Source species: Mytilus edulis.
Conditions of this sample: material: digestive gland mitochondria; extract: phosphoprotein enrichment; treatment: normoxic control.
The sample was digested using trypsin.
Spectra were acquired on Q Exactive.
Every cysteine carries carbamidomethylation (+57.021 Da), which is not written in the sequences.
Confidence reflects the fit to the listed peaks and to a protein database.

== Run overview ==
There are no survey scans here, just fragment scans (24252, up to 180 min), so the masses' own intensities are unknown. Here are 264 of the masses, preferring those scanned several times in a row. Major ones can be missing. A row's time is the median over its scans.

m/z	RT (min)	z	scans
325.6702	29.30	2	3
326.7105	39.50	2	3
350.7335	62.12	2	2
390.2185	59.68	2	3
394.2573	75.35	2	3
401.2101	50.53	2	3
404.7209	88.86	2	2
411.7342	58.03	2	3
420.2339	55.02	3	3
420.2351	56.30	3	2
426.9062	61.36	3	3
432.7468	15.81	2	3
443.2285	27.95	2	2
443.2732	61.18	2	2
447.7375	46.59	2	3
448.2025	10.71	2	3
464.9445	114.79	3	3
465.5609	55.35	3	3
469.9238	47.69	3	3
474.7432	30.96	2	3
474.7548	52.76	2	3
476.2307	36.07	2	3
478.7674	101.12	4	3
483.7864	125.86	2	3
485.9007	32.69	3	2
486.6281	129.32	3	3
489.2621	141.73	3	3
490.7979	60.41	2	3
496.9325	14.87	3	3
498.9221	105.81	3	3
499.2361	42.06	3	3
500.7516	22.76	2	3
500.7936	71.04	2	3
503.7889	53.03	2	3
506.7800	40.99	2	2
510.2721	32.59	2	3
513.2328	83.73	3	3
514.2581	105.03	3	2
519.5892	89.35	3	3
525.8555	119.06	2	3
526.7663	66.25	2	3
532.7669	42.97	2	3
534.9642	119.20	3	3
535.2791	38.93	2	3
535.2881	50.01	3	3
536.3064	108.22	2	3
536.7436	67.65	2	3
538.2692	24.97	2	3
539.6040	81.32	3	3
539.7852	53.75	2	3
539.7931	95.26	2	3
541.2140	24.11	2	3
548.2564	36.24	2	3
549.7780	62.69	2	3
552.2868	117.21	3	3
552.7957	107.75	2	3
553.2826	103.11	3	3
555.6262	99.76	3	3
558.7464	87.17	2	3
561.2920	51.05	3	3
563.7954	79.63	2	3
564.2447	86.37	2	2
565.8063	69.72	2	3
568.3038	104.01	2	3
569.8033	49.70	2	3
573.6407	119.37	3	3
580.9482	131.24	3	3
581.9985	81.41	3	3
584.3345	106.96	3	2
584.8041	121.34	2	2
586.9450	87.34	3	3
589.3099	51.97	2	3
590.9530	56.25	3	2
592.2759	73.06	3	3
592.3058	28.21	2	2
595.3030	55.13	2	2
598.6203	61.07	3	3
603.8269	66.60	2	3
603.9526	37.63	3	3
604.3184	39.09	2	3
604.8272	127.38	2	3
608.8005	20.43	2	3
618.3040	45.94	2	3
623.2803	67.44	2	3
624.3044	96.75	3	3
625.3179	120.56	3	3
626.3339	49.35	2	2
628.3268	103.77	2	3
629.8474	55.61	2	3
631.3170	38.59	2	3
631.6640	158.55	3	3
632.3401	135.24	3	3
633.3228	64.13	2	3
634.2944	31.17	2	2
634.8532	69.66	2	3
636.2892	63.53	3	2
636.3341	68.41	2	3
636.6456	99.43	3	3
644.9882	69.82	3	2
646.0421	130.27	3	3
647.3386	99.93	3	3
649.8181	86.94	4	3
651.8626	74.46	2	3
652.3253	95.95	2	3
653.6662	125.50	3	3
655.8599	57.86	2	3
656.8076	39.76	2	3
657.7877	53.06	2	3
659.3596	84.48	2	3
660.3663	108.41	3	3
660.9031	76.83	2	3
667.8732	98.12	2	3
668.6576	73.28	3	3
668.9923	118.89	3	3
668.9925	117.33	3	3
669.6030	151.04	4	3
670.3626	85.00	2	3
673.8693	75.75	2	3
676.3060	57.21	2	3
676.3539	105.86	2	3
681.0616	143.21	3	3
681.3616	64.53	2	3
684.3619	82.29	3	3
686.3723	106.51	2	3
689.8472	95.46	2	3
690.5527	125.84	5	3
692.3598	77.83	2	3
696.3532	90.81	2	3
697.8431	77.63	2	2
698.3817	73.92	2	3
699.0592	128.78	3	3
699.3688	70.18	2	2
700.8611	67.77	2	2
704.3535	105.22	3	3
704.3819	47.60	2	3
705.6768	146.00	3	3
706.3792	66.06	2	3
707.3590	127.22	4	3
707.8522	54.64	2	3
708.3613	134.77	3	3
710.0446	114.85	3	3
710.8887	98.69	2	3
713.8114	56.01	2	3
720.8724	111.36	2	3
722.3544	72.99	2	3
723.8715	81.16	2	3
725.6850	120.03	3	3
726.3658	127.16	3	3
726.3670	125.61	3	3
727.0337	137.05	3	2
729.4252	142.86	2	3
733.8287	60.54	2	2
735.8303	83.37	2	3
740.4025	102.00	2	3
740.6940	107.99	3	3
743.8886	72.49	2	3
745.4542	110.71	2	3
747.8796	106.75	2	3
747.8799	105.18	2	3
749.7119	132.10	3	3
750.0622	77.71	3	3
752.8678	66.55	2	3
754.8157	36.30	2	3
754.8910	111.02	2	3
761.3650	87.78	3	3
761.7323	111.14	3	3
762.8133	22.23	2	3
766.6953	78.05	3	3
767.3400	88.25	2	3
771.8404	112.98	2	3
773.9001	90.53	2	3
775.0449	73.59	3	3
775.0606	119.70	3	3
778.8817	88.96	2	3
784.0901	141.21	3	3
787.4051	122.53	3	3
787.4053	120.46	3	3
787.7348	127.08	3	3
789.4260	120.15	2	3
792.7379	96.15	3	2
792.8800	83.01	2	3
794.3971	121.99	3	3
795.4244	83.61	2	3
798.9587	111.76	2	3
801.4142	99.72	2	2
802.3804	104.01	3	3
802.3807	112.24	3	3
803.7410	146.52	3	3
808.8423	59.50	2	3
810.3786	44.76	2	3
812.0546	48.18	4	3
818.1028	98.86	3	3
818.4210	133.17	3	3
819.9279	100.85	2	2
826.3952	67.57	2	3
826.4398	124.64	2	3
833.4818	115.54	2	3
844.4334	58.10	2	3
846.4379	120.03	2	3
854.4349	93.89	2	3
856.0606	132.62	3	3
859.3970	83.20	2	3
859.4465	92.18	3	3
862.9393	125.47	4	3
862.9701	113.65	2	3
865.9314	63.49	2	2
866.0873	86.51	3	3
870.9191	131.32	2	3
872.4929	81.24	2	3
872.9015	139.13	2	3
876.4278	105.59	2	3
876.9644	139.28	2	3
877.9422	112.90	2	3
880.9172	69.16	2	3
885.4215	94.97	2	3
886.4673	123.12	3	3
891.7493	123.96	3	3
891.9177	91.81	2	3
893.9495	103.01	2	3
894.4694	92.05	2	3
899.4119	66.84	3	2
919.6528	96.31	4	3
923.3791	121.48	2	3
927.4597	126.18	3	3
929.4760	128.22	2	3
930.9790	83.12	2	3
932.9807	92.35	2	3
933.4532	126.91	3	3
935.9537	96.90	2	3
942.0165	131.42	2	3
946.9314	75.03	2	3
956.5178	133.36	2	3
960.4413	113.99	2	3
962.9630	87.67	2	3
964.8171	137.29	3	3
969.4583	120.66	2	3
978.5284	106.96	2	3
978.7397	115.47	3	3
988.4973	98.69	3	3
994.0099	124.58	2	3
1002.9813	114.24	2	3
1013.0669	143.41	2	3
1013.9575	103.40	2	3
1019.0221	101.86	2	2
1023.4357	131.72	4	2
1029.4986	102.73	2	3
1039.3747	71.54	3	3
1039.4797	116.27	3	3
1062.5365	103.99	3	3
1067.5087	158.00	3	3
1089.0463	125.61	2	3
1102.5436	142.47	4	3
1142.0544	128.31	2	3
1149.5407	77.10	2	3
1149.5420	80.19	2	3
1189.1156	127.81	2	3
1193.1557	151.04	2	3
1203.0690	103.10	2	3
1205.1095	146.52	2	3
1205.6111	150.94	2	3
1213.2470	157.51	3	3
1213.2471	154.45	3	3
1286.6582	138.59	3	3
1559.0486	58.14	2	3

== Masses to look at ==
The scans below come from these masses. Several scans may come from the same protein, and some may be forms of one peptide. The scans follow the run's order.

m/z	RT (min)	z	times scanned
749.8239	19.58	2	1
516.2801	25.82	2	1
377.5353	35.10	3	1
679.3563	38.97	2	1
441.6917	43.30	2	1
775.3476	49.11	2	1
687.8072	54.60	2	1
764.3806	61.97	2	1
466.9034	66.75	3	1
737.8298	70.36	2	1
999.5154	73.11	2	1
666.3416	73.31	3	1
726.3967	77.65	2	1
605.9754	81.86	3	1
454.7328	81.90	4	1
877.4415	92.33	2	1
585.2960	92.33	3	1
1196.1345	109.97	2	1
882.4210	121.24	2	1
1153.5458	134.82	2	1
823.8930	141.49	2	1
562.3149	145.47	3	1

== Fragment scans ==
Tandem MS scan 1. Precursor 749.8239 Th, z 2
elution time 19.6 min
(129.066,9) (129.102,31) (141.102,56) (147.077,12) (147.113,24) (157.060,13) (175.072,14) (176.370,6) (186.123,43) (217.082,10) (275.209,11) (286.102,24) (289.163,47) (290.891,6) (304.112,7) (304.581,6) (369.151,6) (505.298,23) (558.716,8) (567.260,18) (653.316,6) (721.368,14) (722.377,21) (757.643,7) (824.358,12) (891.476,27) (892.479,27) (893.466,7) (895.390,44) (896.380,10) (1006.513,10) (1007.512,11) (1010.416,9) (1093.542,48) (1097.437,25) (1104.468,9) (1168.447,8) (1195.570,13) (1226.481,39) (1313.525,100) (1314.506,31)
Matched peaks: none made
ID: no confident match

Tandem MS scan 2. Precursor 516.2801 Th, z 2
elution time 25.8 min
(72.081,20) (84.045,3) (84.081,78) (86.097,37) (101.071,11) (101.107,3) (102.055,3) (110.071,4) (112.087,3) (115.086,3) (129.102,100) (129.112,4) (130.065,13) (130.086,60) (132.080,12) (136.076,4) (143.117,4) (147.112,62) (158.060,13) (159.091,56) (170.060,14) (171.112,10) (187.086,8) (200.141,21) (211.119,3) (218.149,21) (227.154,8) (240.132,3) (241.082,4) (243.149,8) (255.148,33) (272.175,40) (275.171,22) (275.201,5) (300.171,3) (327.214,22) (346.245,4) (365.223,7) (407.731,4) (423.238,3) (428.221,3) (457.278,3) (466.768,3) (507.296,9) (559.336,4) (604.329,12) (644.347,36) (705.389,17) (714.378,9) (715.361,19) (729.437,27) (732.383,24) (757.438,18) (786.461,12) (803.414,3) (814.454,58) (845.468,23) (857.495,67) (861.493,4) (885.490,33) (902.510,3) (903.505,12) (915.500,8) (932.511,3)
Matched peaks:
147.11,y1 +K
346.25,y3 +AK
604.33,y5 +EE
732.38,y6 +Q
845.47,y7 +L
423.24,y7^2
300.17,b2 +WL
428.22,b3 +Q
129.10,y1-H2O
130.09,y1-NH3
457.28,y4-H2O
714.38,y6-H2O
715.36,y6-NH3
272.18,a2
84.05,E-H2O immonium
84.08,K-NH3 immonium
86.10,L/I immonium
101.07,Q immonium
101.11,K immonium
102.06,E immonium
159.09,W immonium
ID: WLQEEAKK, 0.99
From: Elongation factor Ts, mitochondrial (MEDL_53439, A0A8S3U5U0)
Likely co-fragmented peptide: VARPYGLGAK, charge 2, m/z 516.30; its peaks: b2 171.11, y2 218.15, y3 275.17, b3 327.21, b6 644.35, y7 705.39, b7 757.44, b8 814.45, y8 861.49, b9 885.49

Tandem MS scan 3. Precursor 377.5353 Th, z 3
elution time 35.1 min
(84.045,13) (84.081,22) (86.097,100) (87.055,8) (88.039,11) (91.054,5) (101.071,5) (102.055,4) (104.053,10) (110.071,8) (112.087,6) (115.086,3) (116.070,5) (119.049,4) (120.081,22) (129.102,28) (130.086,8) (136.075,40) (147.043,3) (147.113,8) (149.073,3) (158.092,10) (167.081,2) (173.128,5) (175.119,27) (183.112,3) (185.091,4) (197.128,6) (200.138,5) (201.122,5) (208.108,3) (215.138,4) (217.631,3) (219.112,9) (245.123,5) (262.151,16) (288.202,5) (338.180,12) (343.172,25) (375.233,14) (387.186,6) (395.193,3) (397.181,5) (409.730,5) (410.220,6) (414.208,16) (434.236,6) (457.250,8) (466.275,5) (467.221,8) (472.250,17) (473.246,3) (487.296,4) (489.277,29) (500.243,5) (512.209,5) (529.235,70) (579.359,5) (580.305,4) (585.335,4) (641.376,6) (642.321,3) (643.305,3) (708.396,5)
Matched peaks:
175.12,y1 +R
262.15,y2 +S
375.23,y3 +L
489.28,y4 +N
343.17,b3 +RAD
414.21,b4 +A
529.24,b5 +D
642.32,b6 +I
158.09,y1-NH3
245.12,y2-NH3
472.25,y4-NH3
585.34,y5-NH3
397.18,b4-NH3
512.21,b5-NH3
173.13,int. LS-CO
183.11,int. LS-H2O
201.12,int. LS
86.10,L/I immonium
87.06,N immonium
88.04,D immonium
112.09,R-NH3 immonium
ID: RADADINLSR, 0.99
From: FNBP1 (MEDL_18823, A0A8S3R946)

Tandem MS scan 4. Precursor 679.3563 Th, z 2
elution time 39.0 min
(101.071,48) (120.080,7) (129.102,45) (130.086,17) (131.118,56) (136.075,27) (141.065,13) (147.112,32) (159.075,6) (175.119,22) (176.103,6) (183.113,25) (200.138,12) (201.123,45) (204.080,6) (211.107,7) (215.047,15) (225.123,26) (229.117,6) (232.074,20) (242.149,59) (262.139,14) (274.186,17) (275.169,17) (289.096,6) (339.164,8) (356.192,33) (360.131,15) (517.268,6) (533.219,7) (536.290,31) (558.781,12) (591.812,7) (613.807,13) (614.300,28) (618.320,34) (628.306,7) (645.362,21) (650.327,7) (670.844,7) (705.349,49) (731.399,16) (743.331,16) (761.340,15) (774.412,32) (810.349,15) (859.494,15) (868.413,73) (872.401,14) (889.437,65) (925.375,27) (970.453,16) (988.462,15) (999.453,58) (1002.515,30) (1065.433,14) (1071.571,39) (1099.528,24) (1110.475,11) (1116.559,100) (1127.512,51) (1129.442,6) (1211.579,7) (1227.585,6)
Matched peaks:
147.11,y1 +K
262.14,y2 +D
645.36,y5 +NRI
774.41,y6 +E
889.44,y7 +D
1002.52,y8 +I
1116.56,y9 +N
558.78,y9^2
242.15,b2 +LQ
356.19,b3 +N
1211.58,b10
129.10,y1-H2O
130.09,y1-NH3
872.40,y7-NH3
1099.53,y9-NH3
1227.59,y10-NH3
613.81,y10-H2O^2
614.30,y10-NH3^2
225.12,b2-NH3
339.16,b3-NH3
810.35,b7-NH3
670.84,precursor-NH3^2
101.07,Q immonium
ID: LQNIDENRIDK, 0.99
From: FNBP1 (MEDL_18823, A0A8S3R946)

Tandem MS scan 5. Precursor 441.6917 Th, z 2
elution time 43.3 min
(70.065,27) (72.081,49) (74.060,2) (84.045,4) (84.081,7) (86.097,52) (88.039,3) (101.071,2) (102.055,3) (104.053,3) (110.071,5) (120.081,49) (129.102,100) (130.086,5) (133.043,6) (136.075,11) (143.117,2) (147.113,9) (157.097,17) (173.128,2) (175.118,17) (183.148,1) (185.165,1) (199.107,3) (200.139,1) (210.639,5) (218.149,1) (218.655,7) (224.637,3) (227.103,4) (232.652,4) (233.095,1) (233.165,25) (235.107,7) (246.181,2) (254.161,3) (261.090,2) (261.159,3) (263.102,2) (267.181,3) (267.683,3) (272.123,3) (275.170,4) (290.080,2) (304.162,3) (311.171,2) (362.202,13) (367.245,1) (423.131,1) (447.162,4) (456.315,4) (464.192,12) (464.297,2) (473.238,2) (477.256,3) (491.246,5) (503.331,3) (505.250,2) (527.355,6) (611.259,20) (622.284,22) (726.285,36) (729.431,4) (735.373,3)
Matched peaks:
175.12,y1 +R
304.16,y2 +E
464.19,y3 +C
611.26,y4 +F
726.29,y5 +D
157.10,b2 +GV
272.12,b3 +D
447.16,y3-NH3
129.10,a2
235.11,int. DF-CO
263.10,int. DF
290.08,int. CE
423.13,int. DFC
72.08,V immonium
84.05,E-H2O immonium
88.04,D immonium
102.06,E immonium
120.08,F immonium
133.04,C(cam) immonium
ID: GVDFCER, 0.98
From: FNBP1 (MEDL_18823, A0A8S3R946)
Likely co-fragmented peptide: FIMESGAK, charge 2, m/z 441.72; its peaks: y1 147.11, y2 218.15, b2 261.16, y3 275.17, y4 362.20, y5 491.25, y6 622.28, y7 735.37

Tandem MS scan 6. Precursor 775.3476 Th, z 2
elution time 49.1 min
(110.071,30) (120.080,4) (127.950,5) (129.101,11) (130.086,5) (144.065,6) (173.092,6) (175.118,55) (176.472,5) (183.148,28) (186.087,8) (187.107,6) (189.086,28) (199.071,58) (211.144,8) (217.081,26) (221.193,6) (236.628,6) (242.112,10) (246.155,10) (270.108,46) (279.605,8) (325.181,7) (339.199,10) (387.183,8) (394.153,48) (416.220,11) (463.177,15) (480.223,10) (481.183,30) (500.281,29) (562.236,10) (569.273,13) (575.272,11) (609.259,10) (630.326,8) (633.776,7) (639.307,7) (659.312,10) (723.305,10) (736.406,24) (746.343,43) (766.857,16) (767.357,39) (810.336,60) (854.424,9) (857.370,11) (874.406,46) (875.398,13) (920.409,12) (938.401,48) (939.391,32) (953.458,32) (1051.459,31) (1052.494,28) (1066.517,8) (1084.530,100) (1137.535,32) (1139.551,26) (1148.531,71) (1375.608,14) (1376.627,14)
Matched peaks:
175.12,y1 +R
246.16,y2 +A
480.22,y4 +SM[+15.9949]
609.26,y5 +E
723.31,y6 +N
810.34,y7 +S
938.40,y8 +Q
1148.53,y10 +PL
217.08,b2 +DT
416.22,y4-CH4SO
659.31,y6-CH4SO
746.34,y7-CH4SO
1084.53,y10-CH4SO
199.07,b2-H2O
270.11,b3-H2O
189.09,a2
339.20,int. PLQ
ID: DTANPLQSNESM[+15.9949]AR, 0.99
From: SH3 domain-containing protein (MEDL_40552, A0A8S3T9U4)

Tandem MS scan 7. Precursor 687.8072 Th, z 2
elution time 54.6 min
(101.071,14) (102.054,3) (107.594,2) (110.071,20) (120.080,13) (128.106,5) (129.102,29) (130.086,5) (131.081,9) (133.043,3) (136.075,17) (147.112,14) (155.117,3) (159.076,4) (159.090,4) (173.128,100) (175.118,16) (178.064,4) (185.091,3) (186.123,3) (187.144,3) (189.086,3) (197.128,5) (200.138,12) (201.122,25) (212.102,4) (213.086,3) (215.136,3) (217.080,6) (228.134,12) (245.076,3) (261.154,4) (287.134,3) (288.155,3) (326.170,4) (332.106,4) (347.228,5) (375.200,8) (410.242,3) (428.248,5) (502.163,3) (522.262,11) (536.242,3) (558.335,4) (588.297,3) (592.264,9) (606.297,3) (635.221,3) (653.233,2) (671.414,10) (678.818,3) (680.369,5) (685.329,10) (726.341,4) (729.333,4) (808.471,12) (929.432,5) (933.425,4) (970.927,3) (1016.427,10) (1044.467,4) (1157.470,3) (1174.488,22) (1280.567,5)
Matched peaks:
147.11,y1 +K
261.15,y2 +N
375.20,y3 +N
522.26,y4 +F
685.33,y5 +Y
1016.43,y8 +SDE
1174.49,y10 +SA
201.12,b2 +TV
288.16,b3 +S
129.10,y1-H2O
130.09,y1-NH3
1157.47,y10-NH3
173.13,a2
678.82,precursor-H2O^2
131.08,int. SA-CO
159.08,int. SA
217.08,int. DE-CO
245.08,int. DE
332.11,int. SDE
102.05,E immonium
120.08,F immonium
136.08,Y immonium
ID: TVSASDEYFNNK, 0.90
From: Elongation factor Ts, mitochondrial (MEDL_53439, A0A8S3U5U0)

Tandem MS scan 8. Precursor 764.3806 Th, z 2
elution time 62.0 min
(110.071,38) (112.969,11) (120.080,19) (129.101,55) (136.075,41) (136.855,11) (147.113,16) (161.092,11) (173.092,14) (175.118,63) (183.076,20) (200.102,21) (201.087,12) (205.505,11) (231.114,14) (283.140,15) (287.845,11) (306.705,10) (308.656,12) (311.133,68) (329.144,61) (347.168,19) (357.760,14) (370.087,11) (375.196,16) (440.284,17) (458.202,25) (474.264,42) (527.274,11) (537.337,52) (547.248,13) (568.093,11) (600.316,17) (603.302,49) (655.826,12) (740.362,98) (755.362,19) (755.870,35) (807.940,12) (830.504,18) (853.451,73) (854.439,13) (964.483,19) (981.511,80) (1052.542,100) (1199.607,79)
Matched peaks:
175.12,y1 +R
375.20,y3 +AE
474.26,y4 +V
603.30,y5 +E
740.36,y6 +H
853.45,y7 +L
981.51,y8 +Q
1052.54,y9 +A
1199.61,y10 +F
600.32,y10^2
201.09,b2 +EA
329.14,b3 +Q
547.25,b5 +FA
964.48,y8-NH3
655.83,y11-NH3^2
183.08,b2-H2O
311.13,b3-H2O
458.20,b4-H2O
173.09,a2
755.36,precursor-H2O^2
755.87,precursor-NH3^2
200.10,int. AQ
347.17,int. AQF
110.07,H immonium
120.08,F immonium
ID: EAQFAQLHEVAER, 0.99
From: DNAH (MEDL_14462, A0A8S3QY14)

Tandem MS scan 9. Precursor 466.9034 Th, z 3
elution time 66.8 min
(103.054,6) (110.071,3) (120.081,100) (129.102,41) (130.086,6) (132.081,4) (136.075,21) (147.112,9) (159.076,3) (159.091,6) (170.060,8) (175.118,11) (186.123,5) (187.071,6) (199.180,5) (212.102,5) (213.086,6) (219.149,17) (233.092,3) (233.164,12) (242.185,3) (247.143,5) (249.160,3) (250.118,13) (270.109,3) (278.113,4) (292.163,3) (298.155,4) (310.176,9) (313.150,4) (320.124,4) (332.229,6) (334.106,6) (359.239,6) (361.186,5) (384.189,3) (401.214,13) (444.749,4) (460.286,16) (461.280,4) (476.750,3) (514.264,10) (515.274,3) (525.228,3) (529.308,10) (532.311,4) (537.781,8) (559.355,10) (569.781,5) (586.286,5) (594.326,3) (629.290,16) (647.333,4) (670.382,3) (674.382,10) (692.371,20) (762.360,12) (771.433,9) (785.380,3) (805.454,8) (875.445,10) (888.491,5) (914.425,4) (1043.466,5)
Matched peaks:
147.11,y1 +K
332.23,y3 +GK
532.31,y5 +AE
647.33,y6 +D
762.36,y7 +D
875.45,y8 +L
247.14,b2 +FV
361.19,b3 +N
129.10,y1-H2O
130.09,y1-NH3
219.15,a2
120.08,F immonium
136.08,Y immonium
ID: FVNYLDDAEGKK, 0.99
From: FNBP1 (MEDL_18823, A0A8S3R946)
Likely co-fragmented peptide: WKPNTPDVTALR, charge 3, m/z 466.59; its peaks: y1 175.12, y3 359.24, y4 460.29, y5 559.36, y6 674.38, y7 771.43

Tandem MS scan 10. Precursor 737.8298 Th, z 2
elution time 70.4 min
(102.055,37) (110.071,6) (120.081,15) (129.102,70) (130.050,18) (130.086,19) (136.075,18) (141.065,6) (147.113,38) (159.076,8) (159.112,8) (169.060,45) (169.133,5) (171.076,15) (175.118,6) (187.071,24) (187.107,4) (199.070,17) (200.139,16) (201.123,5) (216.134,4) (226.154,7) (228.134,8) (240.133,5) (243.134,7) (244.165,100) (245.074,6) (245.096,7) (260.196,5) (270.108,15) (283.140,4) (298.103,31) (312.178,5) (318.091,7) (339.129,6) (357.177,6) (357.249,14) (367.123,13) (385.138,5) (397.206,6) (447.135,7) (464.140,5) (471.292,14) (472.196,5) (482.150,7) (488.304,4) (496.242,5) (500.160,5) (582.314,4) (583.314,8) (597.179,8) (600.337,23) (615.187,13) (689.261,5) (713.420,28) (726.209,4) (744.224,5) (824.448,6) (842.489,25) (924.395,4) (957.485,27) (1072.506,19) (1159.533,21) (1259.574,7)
Matched peaks:
147.11,y1 +K
244.17,y2 +P
357.25,y3 +L
471.29,y4 +N
600.34,y5 +E
713.42,y6 +I
957.49,y8 +DE
1072.51,y9 +D
1159.53,y10 +S
187.07,b2 +EG
129.10,y1-H2O
130.09,y1-NH3
226.15,y2-H2O
583.31,y5-NH3
824.45,y7-H2O
169.06,b2-H2O
298.10,b3-H2O
385.14,b4-H2O
500.16,b5-H2O
615.19,b6-H2O
744.22,b7-H2O
102.06,a1
159.08,a2
200.14,int. NL-CO
228.13,int. NL
243.13,int. EI
245.07,int. DE
318.09,int. SDD
357.18,int. IEN
447.14,int. ESDD
ID: EGESDDEIENLPK, 0.99
From: Elongation factor Ts, mitochondrial (MEDL_53439, A0A8S3U5U0)

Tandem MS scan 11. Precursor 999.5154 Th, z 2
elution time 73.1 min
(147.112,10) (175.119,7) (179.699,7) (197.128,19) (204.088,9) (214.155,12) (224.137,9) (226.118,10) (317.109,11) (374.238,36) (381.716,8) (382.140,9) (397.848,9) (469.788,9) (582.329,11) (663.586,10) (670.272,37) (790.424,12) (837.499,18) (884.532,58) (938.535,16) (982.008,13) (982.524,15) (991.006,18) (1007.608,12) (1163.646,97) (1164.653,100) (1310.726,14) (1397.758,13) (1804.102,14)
Matched peaks:
147.11,y1 +K
374.24,y4 +GAV
837.50,y8
938.54,y9 +T
1163.65,y11 +PQ
582.33,y11^2
1310.73,y12 +F
1397.76,y13 +S
224.14,b2-H2O
670.27,b6-NH3
214.16,a2
226.12,int. PQ
317.11,int. DNS
1164.65,y11 M+1
ID: QLEDNSFPQTHNIVGAVK isolated at M+1, 0.90
From: Pyruvate dehydrogenase E1 component subunit beta (MEDL_38366, A0A8S3T3Y9)

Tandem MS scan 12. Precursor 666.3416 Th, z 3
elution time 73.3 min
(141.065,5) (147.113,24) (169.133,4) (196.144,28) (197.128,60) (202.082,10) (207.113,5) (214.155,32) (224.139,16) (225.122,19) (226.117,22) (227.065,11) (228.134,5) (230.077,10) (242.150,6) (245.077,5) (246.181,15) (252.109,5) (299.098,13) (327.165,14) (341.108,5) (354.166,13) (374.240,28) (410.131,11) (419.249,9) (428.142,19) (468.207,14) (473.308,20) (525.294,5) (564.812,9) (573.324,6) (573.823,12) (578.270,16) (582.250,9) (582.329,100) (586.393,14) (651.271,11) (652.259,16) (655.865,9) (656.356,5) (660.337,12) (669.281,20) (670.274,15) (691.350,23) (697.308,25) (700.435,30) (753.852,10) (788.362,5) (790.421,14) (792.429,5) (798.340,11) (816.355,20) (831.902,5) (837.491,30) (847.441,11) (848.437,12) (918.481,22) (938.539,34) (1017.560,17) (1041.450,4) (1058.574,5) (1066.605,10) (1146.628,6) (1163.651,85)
Matched peaks:
147.11,y1 +K
246.18,y2 +V
374.24,y4 +GA
473.31,y5 +V
586.39,y6 +I
700.44,y7 +N
837.49,y8 +H
419.25,y8^2
938.54,y9 +T
1066.61,y10 +Q
1163.65,y11 +P
582.33,y11^2
655.87,y12^2 +F
242.15,b2 +QL
525.29,y10-NH3^2
1146.63,y11-NH3
573.32,y11-H2O^2
224.14,b2-H2O
225.12,b2-NH3
354.17,b3-NH3
468.21,b4-H2O
582.25,b5-H2O
669.28,b6-H2O
670.27,b6-NH3
816.36,b7-H2O
697.31,b12-H2O^2
753.85,b13-H2O^2
831.90,b15-H2O^2
214.16,a2
660.34,precursor-H2O^3
202.08,int. NS
226.12,int. PQ
227.07,int. ED-H2O
228.13,int. NI
230.08,int. DN
245.08,int. ED
252.11,int. HN
327.17,int. PQT
578.27,int. PQTHN
691.35,int. PQTHNI
ID: QLEDNSFPQTHNIVGAVK, 0.99
From: Pyruvate dehydrogenase E1 component subunit beta (MEDL_38366, A0A8S3T3Y9)

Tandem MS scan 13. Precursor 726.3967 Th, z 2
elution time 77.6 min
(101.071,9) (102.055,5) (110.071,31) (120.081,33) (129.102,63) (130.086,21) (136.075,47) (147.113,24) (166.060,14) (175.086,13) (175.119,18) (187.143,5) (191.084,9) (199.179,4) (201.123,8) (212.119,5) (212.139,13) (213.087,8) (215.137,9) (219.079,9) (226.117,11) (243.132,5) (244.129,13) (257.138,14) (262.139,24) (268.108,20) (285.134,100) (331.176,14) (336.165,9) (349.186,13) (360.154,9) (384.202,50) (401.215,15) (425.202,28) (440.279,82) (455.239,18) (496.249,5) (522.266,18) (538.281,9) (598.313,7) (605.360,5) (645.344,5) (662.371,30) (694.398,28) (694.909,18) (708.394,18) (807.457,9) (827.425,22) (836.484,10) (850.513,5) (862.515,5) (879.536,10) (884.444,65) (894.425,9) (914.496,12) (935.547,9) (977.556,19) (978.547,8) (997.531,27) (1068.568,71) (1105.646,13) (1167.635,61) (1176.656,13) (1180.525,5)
Matched peaks:
147.11,y1 +K
262.14,y2 +D
425.20,y3 +Y
538.28,y4 +I
708.39,y6 +GL
807.46,y7 +V
977.56,y9 +GL
1105.65,y10 +Q
1176.66,y11 +A
645.34,b6
401.22,b8^2 +VG
914.50,b9 +L
129.10,y1-H2O
130.09,y1-NH3
244.13,y2-H2O
212.14,b2-CH4SO
850.51,b9-CH4SO
694.40,precursor-CH4SO^2
101.07,Q immonium
136.08,Y immonium
ID: KM[+15.9949]AQGLVGLIYDK, 0.99
From: Elongation factor Ts, mitochondrial (MEDL_53439, A0A8S3U5U0)

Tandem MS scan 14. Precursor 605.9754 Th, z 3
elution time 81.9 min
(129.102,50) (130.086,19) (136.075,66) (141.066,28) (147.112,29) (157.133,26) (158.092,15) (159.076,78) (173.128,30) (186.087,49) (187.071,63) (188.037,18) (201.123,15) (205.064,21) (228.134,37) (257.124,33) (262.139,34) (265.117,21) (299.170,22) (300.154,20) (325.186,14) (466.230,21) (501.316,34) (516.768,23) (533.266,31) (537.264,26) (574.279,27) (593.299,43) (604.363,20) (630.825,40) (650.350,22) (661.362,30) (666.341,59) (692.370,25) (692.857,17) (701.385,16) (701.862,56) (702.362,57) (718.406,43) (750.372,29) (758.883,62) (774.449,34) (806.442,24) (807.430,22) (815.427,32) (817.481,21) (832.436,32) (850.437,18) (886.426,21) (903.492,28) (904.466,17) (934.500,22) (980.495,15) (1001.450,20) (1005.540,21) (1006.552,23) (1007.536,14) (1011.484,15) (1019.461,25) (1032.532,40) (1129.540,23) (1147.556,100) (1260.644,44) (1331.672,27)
Matched peaks:
147.11,y1 +K
262.14,y2 +D
533.27,y4 +RD
661.36,y5 +K
774.45,y6 +I
903.49,y7 +E
1032.53,y8 +E
516.77,y8^2
1147.56,y9 +D
574.28,y9^2
1260.64,y10 +I
630.83,y10^2
1331.67,y11 +A
666.34,y11^2
701.86,y12^2 +A
758.88,y13^2 +N
815.43,y14^2 +L
187.07,b2 +DA
300.15,b3 +L
129.10,y1-H2O
130.09,y1-NH3
1129.54,y9-H2O
692.86,y12-H2O^2
750.37,y13-NH3^2
159.08,a2
158.09,int. NA-CO
186.09,int. NA
228.13,int. LN
257.12,int. NAA
299.17,int. ALN
702.36,y12^2 M+1
ID: DALNAAIDEEIKRDDK, 0.99
From: Pyruvate dehydrogenase E1 component subunit beta (MEDL_38366, A0A8S3T3Y9)

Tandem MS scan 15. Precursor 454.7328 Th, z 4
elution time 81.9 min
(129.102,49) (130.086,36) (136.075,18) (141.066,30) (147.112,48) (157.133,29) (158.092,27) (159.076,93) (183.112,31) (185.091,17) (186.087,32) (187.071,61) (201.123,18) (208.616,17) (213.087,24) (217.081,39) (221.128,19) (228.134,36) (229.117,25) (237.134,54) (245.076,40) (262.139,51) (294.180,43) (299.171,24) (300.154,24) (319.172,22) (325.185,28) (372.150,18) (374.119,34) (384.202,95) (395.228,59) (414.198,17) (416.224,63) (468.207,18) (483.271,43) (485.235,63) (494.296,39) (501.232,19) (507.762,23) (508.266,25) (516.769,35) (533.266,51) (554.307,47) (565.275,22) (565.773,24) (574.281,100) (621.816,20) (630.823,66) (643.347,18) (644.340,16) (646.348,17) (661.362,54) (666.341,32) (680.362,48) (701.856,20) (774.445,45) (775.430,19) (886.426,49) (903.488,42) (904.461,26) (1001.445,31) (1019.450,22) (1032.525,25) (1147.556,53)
The same neutral mass as scan 14, in a different charge state and at about the same time. The peaks in common include that scan's y7, y8, y8^2, y9, y9^2, y10^2, y11^2 and y12^2.
Matched peaks:
147.11,y1 +K
262.14,y2 +D
533.27,y4 +RD
661.36,y5 +K
221.13,y5^3
774.45,y6 +I
903.49,y7 +E
1032.53,y8 +E
516.77,y8^2
1147.56,y9 +D
574.28,y9^2
630.82,y10^2 +I
666.34,y11^2 +A
701.86,y12^2 +A
187.07,b2 +DA
300.15,b3 +L
414.20,b4 +N
485.24,b5 +A
129.10,y1-H2O
130.09,y1-NH3
643.35,y5-H2O
644.34,y5-NH3
507.76,y8-H2O^2
565.28,y9-H2O^2
565.77,y9-NH3^2
621.82,y10-H2O^2
468.21,b5-NH3
159.08,a2
158.09,int. NA-CO
186.09,int. NA
201.12,int. ID-CO
217.08,int. DE-CO
228.13,int. LN
229.12,int. ID
245.08,int. DE
299.17,int. ALN
374.12,int. DEE
508.27,y8-H2O^2 M+1
ID: DALNAAIDEEIKRDDK, 0.99
From: Pyruvate dehydrogenase E1 component subunit beta (MEDL_38366, A0A8S3T3Y9)
Likely co-fragmented peptide: VHFVAEGEVTFK, charge 3, m/z 454.91; its peaks: b2 237.13, y2 294.18, b3 384.20, y3 395.23, b4 483.27, y4 494.30, b5 554.31, y6 680.36

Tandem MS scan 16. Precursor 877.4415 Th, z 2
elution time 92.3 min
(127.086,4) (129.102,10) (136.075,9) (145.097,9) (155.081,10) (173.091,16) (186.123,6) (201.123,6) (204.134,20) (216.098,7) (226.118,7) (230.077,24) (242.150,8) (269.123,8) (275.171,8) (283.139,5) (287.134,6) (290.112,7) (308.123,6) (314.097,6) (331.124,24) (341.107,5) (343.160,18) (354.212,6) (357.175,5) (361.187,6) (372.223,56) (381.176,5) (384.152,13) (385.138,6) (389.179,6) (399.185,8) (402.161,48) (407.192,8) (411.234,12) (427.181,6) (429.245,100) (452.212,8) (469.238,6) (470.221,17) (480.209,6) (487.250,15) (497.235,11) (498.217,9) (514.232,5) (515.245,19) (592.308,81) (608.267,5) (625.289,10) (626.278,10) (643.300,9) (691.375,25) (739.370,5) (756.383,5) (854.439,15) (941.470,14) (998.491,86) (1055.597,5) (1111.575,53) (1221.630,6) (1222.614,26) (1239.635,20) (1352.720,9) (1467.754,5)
Matched peaks:
204.13,y2 +GK
275.17,y3 +A
372.22,y4 +P
429.25,y5 +G
592.31,y6 +Y
691.38,y7 +V
854.44,y8 +Y
941.47,y9 +S
998.49,y10 +G
1111.58,y11 +L
1239.64,y12 +Q
1352.72,y13 +L
1467.75,y14 +D
173.09,b2 +AT
287.13,b3 +N
402.16,b4 +D
515.25,b5 +L
643.30,b6 +Q
756.38,b7 +L
129.10,y1-H2O
186.12,y2-H2O
354.21,y4-H2O
1221.63,y12-H2O
1222.61,y12-NH3
155.08,b2-H2O
269.12,b3-H2O
384.15,b4-H2O
385.14,b4-NH3
497.24,b5-H2O
498.22,b5-NH3
625.29,b6-H2O
626.28,b6-NH3
145.10,a2
487.25,a5
216.10,int. TN
226.12,int. GPA
230.08,int. ND
242.15,int. LQ
283.14,int. GPAG
290.11,int. GSY-H2O
308.12,int. GSY
331.12,int. TND
343.16,int. NDL
357.18,int. DLQ
389.18,int. YGPA
407.19,int. GSYV
136.08,Y immonium
ID: ATNDLQLGSYVYGPAGK, 0.99
From: Elongation factor Ts, mitochondrial (MEDL_53439, A0A8S3U5U0)

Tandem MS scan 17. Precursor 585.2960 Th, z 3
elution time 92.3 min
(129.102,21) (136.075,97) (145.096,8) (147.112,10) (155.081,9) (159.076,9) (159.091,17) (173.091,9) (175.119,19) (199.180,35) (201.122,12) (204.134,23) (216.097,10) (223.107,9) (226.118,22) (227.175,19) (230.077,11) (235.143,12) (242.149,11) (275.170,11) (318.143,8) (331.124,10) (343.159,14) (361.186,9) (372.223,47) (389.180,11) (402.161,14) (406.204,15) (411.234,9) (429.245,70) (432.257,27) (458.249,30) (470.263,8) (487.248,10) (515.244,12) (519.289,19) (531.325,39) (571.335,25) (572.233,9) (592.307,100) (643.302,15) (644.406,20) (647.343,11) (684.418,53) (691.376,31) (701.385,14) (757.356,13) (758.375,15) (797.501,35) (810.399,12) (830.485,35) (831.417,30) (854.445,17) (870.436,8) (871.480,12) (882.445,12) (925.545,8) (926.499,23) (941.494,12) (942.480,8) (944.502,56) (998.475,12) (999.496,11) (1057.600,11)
Same neutral mass as scan 16, at another charge and at about the same time. The peaks in common include that scan's b6, y2, y3, y4, y5, y6, y7 and y8.
Matched peaks:
147.11,y1 +K
204.13,y2 +G
275.17,y3 +A
372.22,y4 +P
429.25,y5 +G
592.31,y6 +Y
691.38,y7 +V
854.45,y8 +Y
173.09,b2 +AT
402.16,b4 +ND
515.24,b5 +L
643.30,b6 +Q
129.10,y1-H2O
155.08,b2-H2O
145.10,a2
487.25,a5
226.12,int. GPA
318.14,int. YGP
331.12,int. TND
343.16,int. NDL
389.18,int. YGPA
470.26,int. DLQL
136.08,Y immonium
ID: ATNDLQLGSYVYGPAGK, 0.99
From: Elongation factor Ts, mitochondrial (MEDL_53439, A0A8S3U5U0)

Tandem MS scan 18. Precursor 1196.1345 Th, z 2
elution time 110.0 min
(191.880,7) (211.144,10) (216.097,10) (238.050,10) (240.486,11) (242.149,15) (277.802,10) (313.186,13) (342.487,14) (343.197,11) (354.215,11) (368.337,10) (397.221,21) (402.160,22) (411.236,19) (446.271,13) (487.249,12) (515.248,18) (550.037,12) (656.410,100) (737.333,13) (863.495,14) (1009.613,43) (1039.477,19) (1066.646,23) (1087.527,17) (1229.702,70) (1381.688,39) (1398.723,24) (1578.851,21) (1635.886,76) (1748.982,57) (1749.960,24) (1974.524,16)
Compared with scan 16, the neutral mass is about 637.39 Da heavier. The peaks in common include that scan's b4 and b5. Shifted by that mass: that scan's y4 to 1009.61 (y9 here), y5 to 1066.65 (y10 here), y6 to 1229.70 (y11 here), y9 to 1578.85 (y14 here), y10 to 1635.89 (y15 here).
Matched peaks:
446.27,y3 +WIK
656.41,y5 +PL
1009.61,y9
1066.65,y10 +G
1229.70,y11 +Y
1578.85,y14 +SYV
1635.89,y15 +G
1748.98,y16 +L
402.16,b4
515.25,b5 +L
487.25,a5
211.14,int. PL
216.10,int. TN
242.15,int. LQ
354.22,int. PAGK
397.22,int. PLW
ID: ATNDLQLGSYVYGPAGKPLWIK, 0.60; ATNDLQLGSYVYGPAGKPLWLK, 0.25
From: Elongation factor Ts, mitochondrial (MEDL_53439, A0A8S3U5U0)

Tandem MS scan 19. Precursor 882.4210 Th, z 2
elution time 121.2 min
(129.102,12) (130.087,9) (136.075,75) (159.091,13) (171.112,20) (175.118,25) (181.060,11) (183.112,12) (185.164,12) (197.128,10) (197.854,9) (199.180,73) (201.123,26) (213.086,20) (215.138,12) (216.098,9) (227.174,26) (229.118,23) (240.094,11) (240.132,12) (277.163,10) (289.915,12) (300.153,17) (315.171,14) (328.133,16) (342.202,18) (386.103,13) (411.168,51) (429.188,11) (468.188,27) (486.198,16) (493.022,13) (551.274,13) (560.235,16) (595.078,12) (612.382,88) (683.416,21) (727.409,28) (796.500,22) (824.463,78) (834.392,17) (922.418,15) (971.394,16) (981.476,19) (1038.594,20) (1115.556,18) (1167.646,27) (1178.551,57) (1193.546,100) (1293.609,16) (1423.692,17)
Matched peaks: none made
ID: no confident match

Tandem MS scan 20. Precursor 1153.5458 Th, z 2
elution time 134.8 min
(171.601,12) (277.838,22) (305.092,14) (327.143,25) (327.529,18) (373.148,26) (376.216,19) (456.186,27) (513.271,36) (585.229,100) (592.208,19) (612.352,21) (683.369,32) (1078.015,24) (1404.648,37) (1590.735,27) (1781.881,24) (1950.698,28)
Matched peaks:
376.22,y3 +TQK
513.27,y4 +H
612.35,y5 +V
683.37,y6 +A
1404.65,y12
1590.74,y13 +W
373.15,b3 +[+42.0106]-SWG
456.19,b4-H2O
585.23,b5-H2O
ID: [+42.0106]-SWGTELWDQYDTVAVHTQK, 0.90
From: FNBP1 (MEDL_18823, A0A8S3R946)

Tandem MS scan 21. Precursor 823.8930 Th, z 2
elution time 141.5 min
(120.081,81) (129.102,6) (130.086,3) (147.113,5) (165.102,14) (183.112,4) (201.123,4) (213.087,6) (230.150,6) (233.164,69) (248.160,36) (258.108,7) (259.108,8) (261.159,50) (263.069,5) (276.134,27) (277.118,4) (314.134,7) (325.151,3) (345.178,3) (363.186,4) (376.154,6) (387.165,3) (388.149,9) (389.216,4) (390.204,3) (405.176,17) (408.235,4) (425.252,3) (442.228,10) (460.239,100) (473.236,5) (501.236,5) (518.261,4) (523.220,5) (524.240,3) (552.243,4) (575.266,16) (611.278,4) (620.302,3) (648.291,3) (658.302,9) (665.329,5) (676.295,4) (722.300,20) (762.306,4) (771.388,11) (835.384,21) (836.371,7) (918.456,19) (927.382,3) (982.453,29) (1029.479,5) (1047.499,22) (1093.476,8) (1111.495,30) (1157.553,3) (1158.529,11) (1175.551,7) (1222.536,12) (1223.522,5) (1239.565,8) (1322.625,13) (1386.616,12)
Matched peaks:
147.11,y1 +K
248.16,y2 +T
363.19,y3 +D
460.24,y4 +P
575.27,y5 +D
982.45,y8 +YLM
1111.50,y9 +E
1239.57,y10 +Q
1386.62,y11 +F
261.16,b2 +FL
665.33,b5 +FQE
129.10,y1-H2O
130.09,y1-NH3
230.15,y2-H2O
345.18,y3-H2O
442.23,y4-H2O
1093.48,y9-H2O
1222.54,y10-NH3
611.28,y10-H2O^2
233.16,a2
213.09,int. DP
258.11,int. QE
276.13,int. FQ
314.13,int. PDT
387.17,int. FQE-H2O
389.22,int. LFQ
405.18,int. FQE
518.26,int. LFQE
523.22,int. YLMD
120.08,F immonium
ID: FLFQEYLMDPDTK, 0.99
From: Elongation factor Ts, mitochondrial (MEDL_53439, A0A8S3U5U0)

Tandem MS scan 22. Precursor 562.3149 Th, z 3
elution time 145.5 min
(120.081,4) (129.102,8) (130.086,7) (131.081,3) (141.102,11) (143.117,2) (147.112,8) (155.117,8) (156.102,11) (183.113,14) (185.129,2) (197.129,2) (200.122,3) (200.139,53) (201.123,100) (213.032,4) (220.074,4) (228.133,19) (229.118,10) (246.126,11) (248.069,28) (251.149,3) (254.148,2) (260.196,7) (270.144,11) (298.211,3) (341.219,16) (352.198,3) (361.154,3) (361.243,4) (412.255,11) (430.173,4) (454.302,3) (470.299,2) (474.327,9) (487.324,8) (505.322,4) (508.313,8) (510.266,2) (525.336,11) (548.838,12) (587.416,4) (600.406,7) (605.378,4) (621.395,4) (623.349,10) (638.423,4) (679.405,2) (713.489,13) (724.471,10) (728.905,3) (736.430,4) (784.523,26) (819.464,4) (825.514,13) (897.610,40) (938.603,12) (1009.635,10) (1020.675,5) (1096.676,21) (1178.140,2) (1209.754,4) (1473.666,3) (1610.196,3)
Matched peaks:
147.11,y1 +K
260.20,y2 +L
361.24,y3 +T
474.33,y4 +L
587.42,y5 +L
724.47,y6 +H
825.51,y7 +T
938.60,y8 +L
1009.64,y9 +A
505.32,y9^2
1096.68,y10 +S
548.84,y10^2
1209.75,y11 +L
605.38,y11^2
728.91,y13^2 +SC
229.12,b2 +DI
129.10,y1-H2O
130.09,y1-NH3
201.12,a2
352.20,int. LTH
361.15,int. ISC
ID: DISCLSALTHLLTLK, 0.99
From: Leucine-rich repeat-containing protein 23 (MEDL_4907, A0A8S3PZ95)

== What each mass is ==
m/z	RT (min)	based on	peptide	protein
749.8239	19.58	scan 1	unknown	-
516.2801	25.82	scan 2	WLQEEAKK	Elongation factor Ts, mitochondrial (A0A8S3U5U0)
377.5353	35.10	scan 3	RADADINLSR	FNBP1 (A0A8S3R946)
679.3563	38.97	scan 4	LQNIDENRIDK	FNBP1 (A0A8S3R946)
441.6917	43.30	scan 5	GVDFCER	FNBP1 (A0A8S3R946)
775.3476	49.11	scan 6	DTANPLQSNESM[+15.9949]AR	SH3 domain-containing protein (A0A8S3T9U4)
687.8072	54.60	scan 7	TVSASDEYFNNK	Elongation factor Ts, mitochondrial (A0A8S3U5U0)
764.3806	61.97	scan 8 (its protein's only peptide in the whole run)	EAQFAQLHEVAER	DNAH (A0A8S3QY14) (rests on one peptide)
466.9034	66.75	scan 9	FVNYLDDAEGKK	FNBP1 (A0A8S3R946)
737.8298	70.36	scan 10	EGESDDEIENLPK	Elongation factor Ts, mitochondrial (A0A8S3U5U0)
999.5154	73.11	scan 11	QLEDNSFPQTHNIVGAVK isolated at M+1	Pyruvate dehydrogenase E1 component subunit beta (A0A8S3T3Y9)
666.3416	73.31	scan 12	QLEDNSFPQTHNIVGAVK	Pyruvate dehydrogenase E1 component subunit beta (A0A8S3T3Y9)
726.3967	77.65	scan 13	KM[+15.9949]AQGLVGLIYDK	Elongation factor Ts, mitochondrial (A0A8S3U5U0)
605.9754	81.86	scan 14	DALNAAIDEEIKRDDK	Pyruvate dehydrogenase E1 component subunit beta (A0A8S3T3Y9)
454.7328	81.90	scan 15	DALNAAIDEEIKRDDK	Pyruvate dehydrogenase E1 component subunit beta (A0A8S3T3Y9)
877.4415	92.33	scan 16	ATNDLQLGSYVYGPAGK	Elongation factor Ts, mitochondrial (A0A8S3U5U0)
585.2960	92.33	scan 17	ATNDLQLGSYVYGPAGK	Elongation factor Ts, mitochondrial (A0A8S3U5U0)
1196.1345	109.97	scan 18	ATNDLQLGSYVYGPAGKPLWIK (I or L uncertain)	Elongation factor Ts, mitochondrial (A0A8S3U5U0)
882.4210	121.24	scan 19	unknown	-
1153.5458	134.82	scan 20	[+42.0106]-SWGTELWDQYDTVAVHTQK	FNBP1 (A0A8S3R946)
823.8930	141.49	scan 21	FLFQEYLMDPDTK	Elongation factor Ts, mitochondrial (A0A8S3U5U0)
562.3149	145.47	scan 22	DISCLSALTHLLTLK	Leucine-rich repeat-containing protein 23 (A0A8S3PZ95)

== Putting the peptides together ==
- Scans 2, 7, 10, 13, 16, 17, 18 and 21: 7 peptides of Elongation factor Ts, mitochondrial (MEDL_53439, A0A8S3U5U0). These scans cover residues 184-195, 672-679, 692-704, 793-814, 901-913 and 922-934 of its 972 residues.
- Scans 3, 4, 5, 9 and 20: 5 peptides of FNBP1 (MEDL_18823, A0A8S3R946). These scans cover residues 2-27, 156-165, 215-225 and 418-429 of its 572 residues.
- Scans 11, 12, 14 and 15: 2 peptides of Pyruvate dehydrogenase E1 component subunit beta (MEDL_38366, A0A8S3T3Y9). These scans cover residues 37-52 and 337-354 of its 360 residues.